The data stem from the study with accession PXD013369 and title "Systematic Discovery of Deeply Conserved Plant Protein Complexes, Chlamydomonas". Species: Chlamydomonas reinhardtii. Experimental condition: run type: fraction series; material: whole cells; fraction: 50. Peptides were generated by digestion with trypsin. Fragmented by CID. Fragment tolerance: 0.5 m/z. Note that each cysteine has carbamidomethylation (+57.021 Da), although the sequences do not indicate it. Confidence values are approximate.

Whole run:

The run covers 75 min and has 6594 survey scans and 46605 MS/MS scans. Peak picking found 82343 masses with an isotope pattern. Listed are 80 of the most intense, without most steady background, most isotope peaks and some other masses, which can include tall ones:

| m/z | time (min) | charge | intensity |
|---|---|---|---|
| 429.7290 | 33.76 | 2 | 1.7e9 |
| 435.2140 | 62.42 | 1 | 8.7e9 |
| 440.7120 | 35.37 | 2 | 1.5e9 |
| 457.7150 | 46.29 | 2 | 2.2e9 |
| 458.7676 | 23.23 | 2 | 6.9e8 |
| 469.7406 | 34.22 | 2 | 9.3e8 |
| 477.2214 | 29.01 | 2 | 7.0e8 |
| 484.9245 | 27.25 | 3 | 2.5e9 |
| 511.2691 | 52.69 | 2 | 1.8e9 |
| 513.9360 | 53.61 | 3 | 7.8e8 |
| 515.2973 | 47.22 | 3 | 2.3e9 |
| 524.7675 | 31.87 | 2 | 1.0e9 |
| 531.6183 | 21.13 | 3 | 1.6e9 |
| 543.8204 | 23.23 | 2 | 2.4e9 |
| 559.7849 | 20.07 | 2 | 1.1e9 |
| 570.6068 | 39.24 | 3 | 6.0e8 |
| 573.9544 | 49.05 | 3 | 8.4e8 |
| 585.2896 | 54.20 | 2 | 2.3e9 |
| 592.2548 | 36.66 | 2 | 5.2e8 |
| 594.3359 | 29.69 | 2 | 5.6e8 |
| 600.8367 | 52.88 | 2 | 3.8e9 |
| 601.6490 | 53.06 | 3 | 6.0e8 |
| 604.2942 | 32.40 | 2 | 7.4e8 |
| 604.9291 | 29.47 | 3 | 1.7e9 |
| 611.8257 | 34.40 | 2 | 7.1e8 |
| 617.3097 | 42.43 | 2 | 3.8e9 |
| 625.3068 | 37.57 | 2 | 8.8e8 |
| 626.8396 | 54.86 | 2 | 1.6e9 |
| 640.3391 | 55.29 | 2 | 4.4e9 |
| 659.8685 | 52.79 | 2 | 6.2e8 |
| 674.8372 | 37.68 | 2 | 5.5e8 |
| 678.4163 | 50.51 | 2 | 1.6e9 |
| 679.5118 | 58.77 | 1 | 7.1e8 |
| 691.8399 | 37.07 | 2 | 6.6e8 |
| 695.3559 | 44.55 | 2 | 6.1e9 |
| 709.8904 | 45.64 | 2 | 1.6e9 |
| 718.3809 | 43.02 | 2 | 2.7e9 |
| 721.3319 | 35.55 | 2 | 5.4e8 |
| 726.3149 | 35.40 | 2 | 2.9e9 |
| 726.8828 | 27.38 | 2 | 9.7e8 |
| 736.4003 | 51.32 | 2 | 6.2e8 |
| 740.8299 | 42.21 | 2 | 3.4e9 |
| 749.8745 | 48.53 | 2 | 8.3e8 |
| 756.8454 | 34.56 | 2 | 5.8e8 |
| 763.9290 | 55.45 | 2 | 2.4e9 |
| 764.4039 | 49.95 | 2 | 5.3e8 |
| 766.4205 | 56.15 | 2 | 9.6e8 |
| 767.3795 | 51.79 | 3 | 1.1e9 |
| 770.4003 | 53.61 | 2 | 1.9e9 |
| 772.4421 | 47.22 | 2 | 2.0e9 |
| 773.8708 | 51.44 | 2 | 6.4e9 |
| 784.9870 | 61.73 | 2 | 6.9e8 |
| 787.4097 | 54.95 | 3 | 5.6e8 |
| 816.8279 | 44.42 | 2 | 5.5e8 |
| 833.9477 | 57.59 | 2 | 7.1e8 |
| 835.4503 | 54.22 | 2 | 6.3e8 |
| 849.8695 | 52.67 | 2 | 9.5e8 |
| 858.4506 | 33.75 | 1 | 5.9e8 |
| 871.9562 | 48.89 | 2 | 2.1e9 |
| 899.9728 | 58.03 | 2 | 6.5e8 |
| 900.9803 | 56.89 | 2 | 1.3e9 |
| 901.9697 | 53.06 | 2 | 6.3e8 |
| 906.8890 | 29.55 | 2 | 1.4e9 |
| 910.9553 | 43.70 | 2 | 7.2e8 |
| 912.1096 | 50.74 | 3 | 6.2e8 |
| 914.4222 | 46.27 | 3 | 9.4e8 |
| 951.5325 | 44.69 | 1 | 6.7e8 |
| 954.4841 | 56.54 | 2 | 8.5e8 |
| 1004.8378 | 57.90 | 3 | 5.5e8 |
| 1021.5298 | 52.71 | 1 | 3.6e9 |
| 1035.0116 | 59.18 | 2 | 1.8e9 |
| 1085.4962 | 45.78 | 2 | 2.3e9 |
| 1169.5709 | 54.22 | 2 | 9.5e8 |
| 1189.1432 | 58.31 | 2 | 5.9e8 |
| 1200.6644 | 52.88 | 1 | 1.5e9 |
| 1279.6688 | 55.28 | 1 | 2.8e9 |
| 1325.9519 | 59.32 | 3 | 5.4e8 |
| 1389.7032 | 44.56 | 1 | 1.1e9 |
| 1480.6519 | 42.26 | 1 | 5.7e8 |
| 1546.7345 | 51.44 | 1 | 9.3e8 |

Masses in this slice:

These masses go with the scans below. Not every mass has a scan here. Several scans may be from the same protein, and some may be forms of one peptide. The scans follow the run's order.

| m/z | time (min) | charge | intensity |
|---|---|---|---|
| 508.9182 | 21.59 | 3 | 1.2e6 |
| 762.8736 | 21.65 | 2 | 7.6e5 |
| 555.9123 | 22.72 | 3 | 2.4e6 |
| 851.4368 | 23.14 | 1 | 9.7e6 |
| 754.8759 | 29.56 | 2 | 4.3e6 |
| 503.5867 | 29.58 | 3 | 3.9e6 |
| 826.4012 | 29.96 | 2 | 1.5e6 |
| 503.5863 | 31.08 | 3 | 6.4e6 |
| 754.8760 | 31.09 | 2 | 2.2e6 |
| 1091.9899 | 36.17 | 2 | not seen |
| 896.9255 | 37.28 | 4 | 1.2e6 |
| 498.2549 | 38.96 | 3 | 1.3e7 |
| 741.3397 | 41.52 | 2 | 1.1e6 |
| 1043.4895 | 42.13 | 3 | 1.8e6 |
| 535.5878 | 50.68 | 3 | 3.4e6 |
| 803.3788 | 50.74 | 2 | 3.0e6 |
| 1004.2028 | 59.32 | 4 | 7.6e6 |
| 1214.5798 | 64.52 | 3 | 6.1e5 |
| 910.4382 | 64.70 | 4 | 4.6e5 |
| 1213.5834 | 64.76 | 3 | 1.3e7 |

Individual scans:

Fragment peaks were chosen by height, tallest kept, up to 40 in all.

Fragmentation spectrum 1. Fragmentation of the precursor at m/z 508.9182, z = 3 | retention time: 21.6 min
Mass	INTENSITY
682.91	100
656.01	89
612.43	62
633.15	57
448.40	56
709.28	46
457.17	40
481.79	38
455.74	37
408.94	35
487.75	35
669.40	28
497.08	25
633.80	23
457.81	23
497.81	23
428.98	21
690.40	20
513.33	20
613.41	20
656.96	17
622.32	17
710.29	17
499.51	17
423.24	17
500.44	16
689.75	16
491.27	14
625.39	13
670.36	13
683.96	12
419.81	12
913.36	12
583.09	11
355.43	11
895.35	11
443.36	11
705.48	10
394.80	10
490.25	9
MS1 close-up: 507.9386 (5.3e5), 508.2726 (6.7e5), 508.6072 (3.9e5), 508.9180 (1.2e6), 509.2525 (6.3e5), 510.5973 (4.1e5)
Call: KGVDIVGM[+15.9949]SDM[+15.9949]GGVK
Confidence: 0.99
Protein: Uncharacterized protein (CHLRE_05g233050v5, A8JG73)
Explained peaks: y6 (622.32); y7 (709.28); y7++ (355.43); y8++ (428.98); y9 (913.36); y9++ (457.17); b5 (513.33); b6 (612.43); b7 (669.40); b8++ (408.94); y5-NH3 (490.25); y8-H2O++ (419.81); y9-H2O (895.35); b9-H2O++ (443.36); b14++ or y14-H2O++ (689.75); b6 isotope (613.41); y7 isotope (710.29)

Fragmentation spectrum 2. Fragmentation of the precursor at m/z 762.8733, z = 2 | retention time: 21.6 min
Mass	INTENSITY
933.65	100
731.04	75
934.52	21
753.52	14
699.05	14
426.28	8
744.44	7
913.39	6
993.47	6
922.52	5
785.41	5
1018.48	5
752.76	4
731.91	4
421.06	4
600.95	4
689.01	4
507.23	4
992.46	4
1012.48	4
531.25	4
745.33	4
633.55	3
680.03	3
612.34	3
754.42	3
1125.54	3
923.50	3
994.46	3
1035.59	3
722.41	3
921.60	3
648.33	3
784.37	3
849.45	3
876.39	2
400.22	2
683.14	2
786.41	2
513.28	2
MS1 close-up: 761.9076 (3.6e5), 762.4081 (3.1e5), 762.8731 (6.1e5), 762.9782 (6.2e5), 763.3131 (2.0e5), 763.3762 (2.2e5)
Same neutral mass as scan 1, in a different charge state and at about the same time. The peaks in common include that scan's b5, b6 and y9.
Call: KGVDIVGM[+15.9949]SDM[+15.9949]GGVK
Confidence: 0.90
Protein: Uncharacterized protein (CHLRE_05g233050v5, A8JG73)
Explained peaks: y5 (507.23); y9 (913.39); y10 (1012.48); y11 (1125.54); y14++ (699.05); b4 (400.22); b5 (513.28); b6 (612.34); b10 (1018.48); precursor-H2O++ (753.52)

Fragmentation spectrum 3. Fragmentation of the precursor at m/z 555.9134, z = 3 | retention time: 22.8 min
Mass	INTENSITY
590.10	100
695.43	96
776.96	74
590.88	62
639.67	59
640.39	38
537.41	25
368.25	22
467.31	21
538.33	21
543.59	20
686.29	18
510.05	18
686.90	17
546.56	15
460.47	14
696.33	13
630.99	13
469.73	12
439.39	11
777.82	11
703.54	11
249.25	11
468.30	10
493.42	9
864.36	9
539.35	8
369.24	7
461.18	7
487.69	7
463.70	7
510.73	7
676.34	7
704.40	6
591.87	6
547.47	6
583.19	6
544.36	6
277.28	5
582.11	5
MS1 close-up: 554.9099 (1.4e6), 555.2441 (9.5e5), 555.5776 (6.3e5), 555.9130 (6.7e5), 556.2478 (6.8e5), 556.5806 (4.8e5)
Call: IYECHVGMSSEEPK
Confidence: 0.99
Protein: 1,4-alpha-glucan branching enzyme (CHLRE_10g444700v5, A0A2K3DAR1)
Explained peaks: y6 (676.34); y8 (864.36); y11++ (630.99); y12++ (695.43); y13++ (776.96); b2 (277.28); a2 (249.25); y12-H2O++ or b5-NH3 (686.29)

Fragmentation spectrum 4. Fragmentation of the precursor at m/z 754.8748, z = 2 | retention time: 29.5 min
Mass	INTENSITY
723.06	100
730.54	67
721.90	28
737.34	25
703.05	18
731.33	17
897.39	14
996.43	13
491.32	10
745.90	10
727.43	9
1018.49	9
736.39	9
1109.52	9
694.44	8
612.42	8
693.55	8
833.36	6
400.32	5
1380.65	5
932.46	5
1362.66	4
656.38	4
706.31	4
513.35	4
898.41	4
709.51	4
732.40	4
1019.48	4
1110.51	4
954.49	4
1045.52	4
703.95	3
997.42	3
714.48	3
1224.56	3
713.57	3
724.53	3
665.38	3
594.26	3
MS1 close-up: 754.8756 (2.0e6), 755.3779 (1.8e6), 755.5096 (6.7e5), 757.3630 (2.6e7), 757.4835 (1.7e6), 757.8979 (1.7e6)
Against scan 2, the neutral mass is about 16.00 Da lighter. Shared peaks include scan 2's b4, b5, b6 and b10. Moved by the same mass: that scan's y5 to 491.32, y9 to 897.39, y10 to 996.43, y11 to 1109.52.
Call: KGVDIVGM[+15.9949]SDMGGVK
Confidence: 0.99
Protein: Uncharacterized protein (CHLRE_05g233050v5, A8JG73)
Explained peaks: y5 (491.32); y9 (897.39); y10 (996.43); y11 (1109.52); y12 (1224.56); y14 (1380.65); b4 (400.32); b5 (513.35); b6 (612.42); b10 (1018.49); b6-H2O (594.26); precursor-H2O++ (745.90); y9 isotope (898.41); y10 isotope (997.42); b10 isotope (1019.48); y11 isotope (1110.51)

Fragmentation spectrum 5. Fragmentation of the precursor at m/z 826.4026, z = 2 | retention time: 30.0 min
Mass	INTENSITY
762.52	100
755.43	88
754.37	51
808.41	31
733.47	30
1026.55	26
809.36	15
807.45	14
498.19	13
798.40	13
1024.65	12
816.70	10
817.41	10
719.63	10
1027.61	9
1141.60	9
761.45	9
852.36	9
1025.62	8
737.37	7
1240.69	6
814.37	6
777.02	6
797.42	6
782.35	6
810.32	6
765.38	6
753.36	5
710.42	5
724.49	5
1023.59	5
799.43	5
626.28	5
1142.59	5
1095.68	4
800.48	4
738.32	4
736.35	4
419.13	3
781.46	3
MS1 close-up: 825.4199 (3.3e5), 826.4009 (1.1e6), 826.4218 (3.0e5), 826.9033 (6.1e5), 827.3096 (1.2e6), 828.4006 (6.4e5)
Call: GAPGEVDPDKQYTFK
Confidence: 0.99
Protein: 1,4-alpha-glucan branching enzyme (CHLRE_10g444700v5, A0A2K3DAR1)
Explained peaks: y6 (814.37); y8 (1026.55); y9 (1141.60); y13++ (762.52); b7 (626.28); y6-NH3 (797.42); precursor-H2O++ (817.41); y8 isotope (1027.61); y9 isotope (1142.59)

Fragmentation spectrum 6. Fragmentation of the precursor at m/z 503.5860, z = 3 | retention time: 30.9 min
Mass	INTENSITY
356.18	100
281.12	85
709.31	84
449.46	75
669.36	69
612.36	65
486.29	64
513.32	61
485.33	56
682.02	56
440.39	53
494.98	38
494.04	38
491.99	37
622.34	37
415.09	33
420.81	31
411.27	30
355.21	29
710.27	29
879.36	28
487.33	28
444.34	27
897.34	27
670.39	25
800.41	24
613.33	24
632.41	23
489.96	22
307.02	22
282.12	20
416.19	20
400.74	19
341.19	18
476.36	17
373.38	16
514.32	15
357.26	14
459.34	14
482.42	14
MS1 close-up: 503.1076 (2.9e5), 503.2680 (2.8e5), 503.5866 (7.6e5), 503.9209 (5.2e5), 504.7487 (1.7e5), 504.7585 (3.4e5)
Same neutral mass as scan 4, at another charge. A modification may sit on another residue here, which would move the fragments between the two sites. Shared peaks include that scan's b5, b6 and y9.
Call: KGVDIVGMSDM[+15.9949]GGVK
Confidence: 0.99
Protein: Uncharacterized protein (CHLRE_05g233050v5, A8JG73)
Explained peaks: y6 (622.34); y7 (709.31); y7++ (355.21); y8++ (420.81); y9 (897.34); y9++ (449.46); b5 (513.32); b6 (612.36); b6++ (307.02); b7 (669.36); b8 (800.41); b8++ (400.74); b9++ (444.34); b13++ (632.41); b14++ (682.02); y9-H2O (879.36); b5 isotope (514.32); b6 isotope (613.33); b7 isotope (670.39); y7 isotope (710.27)

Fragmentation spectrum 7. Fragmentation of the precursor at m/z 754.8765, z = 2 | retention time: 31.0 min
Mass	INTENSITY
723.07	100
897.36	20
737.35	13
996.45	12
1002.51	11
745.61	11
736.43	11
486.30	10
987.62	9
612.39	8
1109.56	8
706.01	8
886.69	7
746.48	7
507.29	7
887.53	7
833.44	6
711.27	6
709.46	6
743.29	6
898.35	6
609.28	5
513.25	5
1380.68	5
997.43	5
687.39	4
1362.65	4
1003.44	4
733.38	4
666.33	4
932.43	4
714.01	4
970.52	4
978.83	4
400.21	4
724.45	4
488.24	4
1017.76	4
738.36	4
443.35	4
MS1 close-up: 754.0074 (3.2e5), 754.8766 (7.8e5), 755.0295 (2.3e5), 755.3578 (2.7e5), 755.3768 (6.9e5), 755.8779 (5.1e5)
The same neutral mass as scan 6, in a different charge state and at about the same time. Shared peaks include that scan's b5, b6, y7 and y9.
Call: KGVDIVGMSDM[+15.9949]GGVK
Confidence: 0.99
Protein: Uncharacterized protein (CHLRE_05g233050v5, A8JG73)
Explained peaks: y5 (507.29); y7 (709.46); y9 (897.36); y10 (996.45); y11 (1109.56); y14 (1380.68); b4 (400.21); b5 (513.25); b6 (612.39); b9 (887.53); b10 (1002.51); precursor-H2O++ (745.61); y9 isotope (898.35); y10 isotope (997.43); b10 isotope (1003.44)

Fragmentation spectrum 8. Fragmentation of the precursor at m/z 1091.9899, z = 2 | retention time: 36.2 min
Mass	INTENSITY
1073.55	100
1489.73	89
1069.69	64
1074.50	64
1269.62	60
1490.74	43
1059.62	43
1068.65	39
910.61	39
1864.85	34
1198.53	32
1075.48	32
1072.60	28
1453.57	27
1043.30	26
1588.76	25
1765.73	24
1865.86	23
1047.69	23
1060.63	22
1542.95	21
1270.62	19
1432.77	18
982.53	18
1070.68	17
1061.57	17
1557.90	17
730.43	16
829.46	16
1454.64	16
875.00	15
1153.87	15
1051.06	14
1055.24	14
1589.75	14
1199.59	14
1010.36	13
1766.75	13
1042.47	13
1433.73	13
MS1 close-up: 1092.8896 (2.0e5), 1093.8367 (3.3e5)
Call: YAEACVGYAESHDQALVGDK
Confidence: 0.99
Protein: 1,4-alpha-glucan branching enzyme (CHLRE_10g444700v5, A0A2K3DAR1)
Explained peaks: y7 (730.43); y9 (982.53); y10 (1069.69); y11 (1198.53); y12 (1269.62); y13 (1432.77); y14 (1489.73); y15 (1588.76); y16++ (875.00); y17++ (910.61); b13 (1453.57); b16 (1765.73); b17 (1864.85); y10 isotope (1070.68); y11 isotope (1199.59); y12 isotope (1270.62); y13 isotope (1433.73); b13 isotope (1454.64); y14 isotope (1490.74); y15 isotope (1589.75); b16 isotope (1766.75); b17 isotope (1865.86)

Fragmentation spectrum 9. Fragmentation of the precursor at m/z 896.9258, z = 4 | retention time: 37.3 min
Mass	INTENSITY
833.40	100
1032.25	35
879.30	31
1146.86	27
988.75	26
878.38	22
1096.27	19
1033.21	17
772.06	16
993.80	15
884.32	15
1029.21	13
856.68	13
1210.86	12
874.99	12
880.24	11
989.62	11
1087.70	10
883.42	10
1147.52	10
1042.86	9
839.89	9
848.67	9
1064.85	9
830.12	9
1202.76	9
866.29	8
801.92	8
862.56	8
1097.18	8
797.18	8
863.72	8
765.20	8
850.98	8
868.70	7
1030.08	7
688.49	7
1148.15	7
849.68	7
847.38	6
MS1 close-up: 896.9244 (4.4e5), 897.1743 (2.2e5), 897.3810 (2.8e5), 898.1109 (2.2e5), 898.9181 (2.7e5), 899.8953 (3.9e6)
Call: NNTKENDVTFQTQSGNFDNRPHSFQVYAPAR via the M+2 peak
Confidence: 0.85
Protein: 1,4-alpha-glucan branching enzyme (CHLRE_10g444700v5, A0A2K3DAR1)
Explained peaks: y13++ (772.06); y17++ (988.75); y18++ (1032.25); y19++ (1096.27); y21++ (1210.86); y22+++ (856.68); b23+++ (878.38)

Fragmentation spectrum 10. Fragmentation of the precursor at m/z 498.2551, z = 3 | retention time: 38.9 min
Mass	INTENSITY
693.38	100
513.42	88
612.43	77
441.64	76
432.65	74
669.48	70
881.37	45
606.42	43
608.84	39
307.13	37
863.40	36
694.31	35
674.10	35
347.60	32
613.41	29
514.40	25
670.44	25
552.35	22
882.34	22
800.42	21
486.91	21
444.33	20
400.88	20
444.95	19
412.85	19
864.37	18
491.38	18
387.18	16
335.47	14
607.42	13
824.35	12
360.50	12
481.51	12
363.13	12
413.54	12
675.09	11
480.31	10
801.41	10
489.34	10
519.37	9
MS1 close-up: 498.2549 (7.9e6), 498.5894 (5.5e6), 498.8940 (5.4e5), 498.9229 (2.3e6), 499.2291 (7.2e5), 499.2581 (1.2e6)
Compared with scan 4, this peptide measures about 15.99 Da lighter. Shared peaks include that scan's b5, b6 and y5. Moved by the same mass: scan 4's y9 to 881.37.
Call: KGVDIVGMSDMGGVK
Confidence: 0.99
Protein: Uncharacterized protein (CHLRE_05g233050v5, A8JG73)
Explained peaks: y4 (360.50); y5 (491.38); y6 (606.42); y7 (693.38); y7++ (347.60); y8 (824.35); y8++ (412.85); y9 (881.37); y9++ (441.64); b5 (513.42); b6 (612.43); b6++ (307.13); b7 (669.48); b7++ (335.47); b8 (800.42); b8++ (400.88); b9++ (444.33); b14++ (674.10); b5 isotope (514.40); y6 isotope (607.42); b6 isotope (613.41); b7 isotope (670.44); y7 isotope (694.31); b8 isotope (801.41); y9 isotope (882.34)

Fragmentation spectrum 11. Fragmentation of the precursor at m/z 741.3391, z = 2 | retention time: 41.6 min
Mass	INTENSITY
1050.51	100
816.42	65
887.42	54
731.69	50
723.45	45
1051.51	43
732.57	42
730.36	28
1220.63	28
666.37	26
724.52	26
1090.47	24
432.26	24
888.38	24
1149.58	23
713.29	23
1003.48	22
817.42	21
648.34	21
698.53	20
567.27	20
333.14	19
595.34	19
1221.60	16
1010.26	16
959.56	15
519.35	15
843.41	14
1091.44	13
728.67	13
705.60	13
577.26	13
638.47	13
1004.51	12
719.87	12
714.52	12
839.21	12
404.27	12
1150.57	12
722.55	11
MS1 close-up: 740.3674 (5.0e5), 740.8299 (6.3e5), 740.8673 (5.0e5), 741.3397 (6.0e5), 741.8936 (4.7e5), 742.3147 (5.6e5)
Call: TCAVYAPAEWADK
Confidence: 0.99
Protein: 1,4-alpha-glucan branching enzyme (CHLRE_10g444700v5, A0A2K3DAR1)
Explained peaks: y4 (519.35); y5 (648.34); y7 (816.42); y8 (887.42); y9 (1050.51); y11 (1220.63); b4 (432.26); b5 (595.34); b6 (666.37); b5-H2O (577.26); a4 (404.27); a5 (567.27); b3 or y3 (333.14); y10 or b10 (1149.58); y7 isotope (817.42); y8 isotope (888.38); y9 isotope (1051.51); y11 isotope (1221.60)

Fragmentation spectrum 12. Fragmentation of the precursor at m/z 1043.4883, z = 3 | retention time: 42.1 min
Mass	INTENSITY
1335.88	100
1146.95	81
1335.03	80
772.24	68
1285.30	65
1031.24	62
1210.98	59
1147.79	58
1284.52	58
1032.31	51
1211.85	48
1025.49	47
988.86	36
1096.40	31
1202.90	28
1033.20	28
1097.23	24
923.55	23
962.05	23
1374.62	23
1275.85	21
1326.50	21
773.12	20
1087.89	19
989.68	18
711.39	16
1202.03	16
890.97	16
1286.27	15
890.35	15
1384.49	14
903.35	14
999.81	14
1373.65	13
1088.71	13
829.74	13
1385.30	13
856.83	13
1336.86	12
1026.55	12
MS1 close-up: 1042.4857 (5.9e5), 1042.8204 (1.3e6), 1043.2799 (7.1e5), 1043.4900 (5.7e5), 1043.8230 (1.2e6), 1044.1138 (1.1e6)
Call: ENDVTFQTQSGNFDN[+0.9840]RPHSFQVYAPAR via the M+2 peak
Confidence: 0.50
Also possible: ENDVTFQTQSGNFDNRPHSFQ[+0.9840]VYAPAR via the M+2 peak (0.30); ENDVTFQTQSGN[+0.9840]FDNRPHSFQVYAPAR via the M+2 peak (0.05)
Protein: 1,4-alpha-glucan branching enzyme (CHLRE_10g444700v5, A0A2K3DAR1)
Explained peaks, taking the likeliest candidate: y13++ (772.24); y14++ (829.74); y15++ (903.35); y17++ (988.86); y19++ (1096.40); y20++ (1146.95); y21++ (1210.98); y22++ (1284.52); y22+++ (856.83); y23++ (1335.03); y24+++ (923.55); y25+++ (962.05); b22++ or y22-H2O++ (1275.85)

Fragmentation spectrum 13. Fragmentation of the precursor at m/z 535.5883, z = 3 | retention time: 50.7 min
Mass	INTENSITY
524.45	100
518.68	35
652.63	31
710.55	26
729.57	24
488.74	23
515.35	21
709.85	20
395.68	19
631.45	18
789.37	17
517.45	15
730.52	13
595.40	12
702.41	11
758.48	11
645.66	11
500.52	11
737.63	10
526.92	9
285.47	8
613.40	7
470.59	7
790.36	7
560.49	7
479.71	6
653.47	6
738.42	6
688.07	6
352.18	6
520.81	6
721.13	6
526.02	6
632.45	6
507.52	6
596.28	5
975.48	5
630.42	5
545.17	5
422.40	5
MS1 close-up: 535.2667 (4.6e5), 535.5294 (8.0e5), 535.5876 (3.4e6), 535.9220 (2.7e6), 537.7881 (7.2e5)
Call: WDNTLWSAAEHFK
Confidence: 0.99
Protein: 1,4-alpha-glucan branching enzyme (CHLRE_10g444700v5, A0A2K3DAR1)
Explained peaks: y4 (560.49); y5 (631.45); y6 (702.41); y7 (789.37); y7++ (395.68); y8 (975.48); y8++ (488.74); y9++ (545.17); y10++ (595.40); y11++ (652.63); y12++ (709.85); b4 (517.45); b5 (630.42); y5 isotope (632.45); y7 isotope (790.36)

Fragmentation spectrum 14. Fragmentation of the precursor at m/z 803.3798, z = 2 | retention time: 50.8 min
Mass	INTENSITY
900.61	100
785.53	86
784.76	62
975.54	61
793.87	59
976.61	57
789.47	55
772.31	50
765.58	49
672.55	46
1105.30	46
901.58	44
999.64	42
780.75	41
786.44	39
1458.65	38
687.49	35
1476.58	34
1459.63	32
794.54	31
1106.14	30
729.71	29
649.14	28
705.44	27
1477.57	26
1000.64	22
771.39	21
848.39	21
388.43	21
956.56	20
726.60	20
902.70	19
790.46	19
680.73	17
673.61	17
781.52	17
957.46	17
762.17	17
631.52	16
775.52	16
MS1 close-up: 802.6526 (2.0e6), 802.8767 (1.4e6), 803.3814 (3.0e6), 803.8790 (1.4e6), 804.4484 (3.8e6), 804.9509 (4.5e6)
Call: WDNTLWSAAEHFK via the M+1 peak
Confidence: 0.70
Protein: 1,4-alpha-glucan branching enzyme (CHLRE_10g444700v5, A0A2K3DAR1), if the peptide is right
Explained peaks: y5 (631.52); y7 (789.47); y8 (975.54); b12 (1458.65); y7-H2O (771.39); b8-H2O (956.56); a3 (388.43); precursor-H2O++ (793.87); y7 isotope (790.46); b12 isotope (1459.63)

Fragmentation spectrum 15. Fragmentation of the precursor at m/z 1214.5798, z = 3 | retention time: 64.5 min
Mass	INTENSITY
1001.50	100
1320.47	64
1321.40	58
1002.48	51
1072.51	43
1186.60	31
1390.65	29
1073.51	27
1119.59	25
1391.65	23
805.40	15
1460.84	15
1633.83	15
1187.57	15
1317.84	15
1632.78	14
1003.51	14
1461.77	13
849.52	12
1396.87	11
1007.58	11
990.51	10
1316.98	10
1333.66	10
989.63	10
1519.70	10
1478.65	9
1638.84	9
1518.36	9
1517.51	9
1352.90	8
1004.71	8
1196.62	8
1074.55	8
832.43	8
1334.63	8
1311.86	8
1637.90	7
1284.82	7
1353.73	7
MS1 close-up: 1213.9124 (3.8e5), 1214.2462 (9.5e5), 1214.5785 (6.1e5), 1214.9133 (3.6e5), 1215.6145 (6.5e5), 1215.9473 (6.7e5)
Call: FFNVVLESAN[+0.9840]GDLALMDAVLEGFNAPVDEGAEER via the M+2 peak
Confidence: 0.90
Protein: Uncharacterized protein (CHLRE_05g233050v5, A8JG73)
Explained peaks: y7 (805.40); y9 (1001.50); y10 (1072.51); y11 (1186.60); y12 (1333.66); y13 (1390.65); y14 (1519.70); y15 (1632.78); y25++ (1316.98); y26++ (1352.90); y29++ (1517.51); b7 (849.52); b9 (1007.58); b14 (1478.65); b24++ (1284.82); b25++ (1320.47); b7-NH3 (832.43); b9-H2O (989.63); b9-NH3 (990.51); y28++ or b14-H2O (1460.84); y9 isotope (1002.48); y10 isotope (1073.51); y11 isotope (1187.57); y12 isotope (1334.63); y13 isotope (1391.65); y15 isotope (1633.83)

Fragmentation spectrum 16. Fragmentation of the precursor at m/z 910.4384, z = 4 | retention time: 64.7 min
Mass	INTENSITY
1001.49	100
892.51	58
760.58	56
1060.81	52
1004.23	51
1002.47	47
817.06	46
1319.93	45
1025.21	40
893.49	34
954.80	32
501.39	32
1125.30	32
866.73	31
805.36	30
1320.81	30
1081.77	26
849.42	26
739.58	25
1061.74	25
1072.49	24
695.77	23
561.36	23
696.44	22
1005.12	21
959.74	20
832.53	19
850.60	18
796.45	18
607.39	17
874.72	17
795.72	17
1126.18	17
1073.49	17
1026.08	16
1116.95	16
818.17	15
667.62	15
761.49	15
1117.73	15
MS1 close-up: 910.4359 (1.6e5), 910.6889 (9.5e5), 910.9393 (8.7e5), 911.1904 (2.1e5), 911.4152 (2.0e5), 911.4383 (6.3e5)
Call: FFNVVLESANGDLALMDAVLEGFNAPVDEGAEER
Confidence: 0.90
Protein: Uncharacterized protein (CHLRE_05g233050v5, A8JG73)
Explained peaks: y5 (561.36); y7 (805.36); y9 (1001.49); y9++ (501.39); y10 (1072.49); y12++ (667.62); y13++ (695.77); y14++ (760.58); y15++ (817.06); y16++ (866.73); y18++ (959.74); y19++ (1025.21); y20++ (1081.77); y21++ (1116.95); b5 (607.39); b7 (849.42); b14++ (739.58); b18++ (954.80); b19++ (1004.23); b20++ (1060.81); b21++ (1125.30); b25++ (1319.93); b7-NH3 (832.53); b7 isotope (850.60); y9 isotope (1002.47); y10 isotope (1073.49)

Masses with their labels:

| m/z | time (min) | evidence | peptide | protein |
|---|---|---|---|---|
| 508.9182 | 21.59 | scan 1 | KGVDIVGM[+15.9949]SDM[+15.9949]GGVK | Uncharacterized protein (A8JG73) |
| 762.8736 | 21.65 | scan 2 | KGVDIVGM[+15.9949]SDM[+15.9949]GGVK | Uncharacterized protein (A8JG73) |
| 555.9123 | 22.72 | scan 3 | IYECHVGMSSEEPK | 1,4-alpha-glucan branching enzyme (A0A2K3DAR1) |
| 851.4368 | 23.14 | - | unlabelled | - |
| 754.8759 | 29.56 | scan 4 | KGVDIVGM[+15.9949]SDMGGVK | Uncharacterized protein (A8JG73) |
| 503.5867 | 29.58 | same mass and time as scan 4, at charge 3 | KGVDIVGM[+15.9949]SDMGGVK | Uncharacterized protein (A8JG73) |
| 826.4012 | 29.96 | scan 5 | GAPGEVDPDKQYTFK | 1,4-alpha-glucan branching enzyme (A0A2K3DAR1) |
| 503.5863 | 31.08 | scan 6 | KGVDIVGMSDM[+15.9949]GGVK | Uncharacterized protein (A8JG73) |
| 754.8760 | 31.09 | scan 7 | KGVDIVGMSDM[+15.9949]GGVK | Uncharacterized protein (A8JG73) |
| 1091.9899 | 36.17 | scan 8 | YAEACVGYAESHDQALVGDK | 1,4-alpha-glucan branching enzyme (A0A2K3DAR1) |
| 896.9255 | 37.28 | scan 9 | NNTKENDVTFQTQSGNFDNRPHSFQVYAPAR via the M+2 peak | 1,4-alpha-glucan branching enzyme (A0A2K3DAR1) |
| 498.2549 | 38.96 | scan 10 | KGVDIVGMSDMGGVK | Uncharacterized protein (A8JG73) |
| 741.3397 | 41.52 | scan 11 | TCAVYAPAEWADK | 1,4-alpha-glucan branching enzyme (A0A2K3DAR1) |
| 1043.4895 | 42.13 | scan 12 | ENDVTFQTQSGNFDN[+0.9840]RPHSFQVYAPAR via the M+2 peak (uncertain) | 1,4-alpha-glucan branching enzyme (A0A2K3DAR1) |
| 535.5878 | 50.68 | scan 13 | WDNTLWSAAEHFK | 1,4-alpha-glucan branching enzyme (A0A2K3DAR1) |
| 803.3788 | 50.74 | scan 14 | WDNTLWSAAEHFK via the M+1 peak (uncertain) | 1,4-alpha-glucan branching enzyme (A0A2K3DAR1), if the peptide is right |
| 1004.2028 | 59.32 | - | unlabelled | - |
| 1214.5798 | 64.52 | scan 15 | FFNVVLESAN[+0.9840]GDLALMDAVLEGFNAPVDEGAEER via the M+2 peak | Uncharacterized protein (A8JG73) |
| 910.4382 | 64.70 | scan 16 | FFNVVLESANGDLALMDAVLEGFNAPVDEGAEER | Uncharacterized protein (A8JG73) |
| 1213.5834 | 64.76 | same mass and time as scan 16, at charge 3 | FFNVVLESANGDLALMDAVLEGFNAPVDEGAEER | Uncharacterized protein (A8JG73) |

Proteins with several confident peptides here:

- Scans 1, 2, 4, 6, 7, 10, 15 and 16: 2 peptides of Uncharacterized protein (CHLRE_05g233050v5, A8JG73). These scans cover residues 14-62 of its 180 residues.
- Scans 3, 5, 8, 9, 11, 12 and 13: 7 peptides of 1,4-alpha-glucan branching enzyme (CHLRE_10g444700v5, A0A2K3DAR1). These scans cover residues 145-157, 299-313, 325-338, 595-614 and 802-845 of its 868 residues. Scan 14 may belong here too.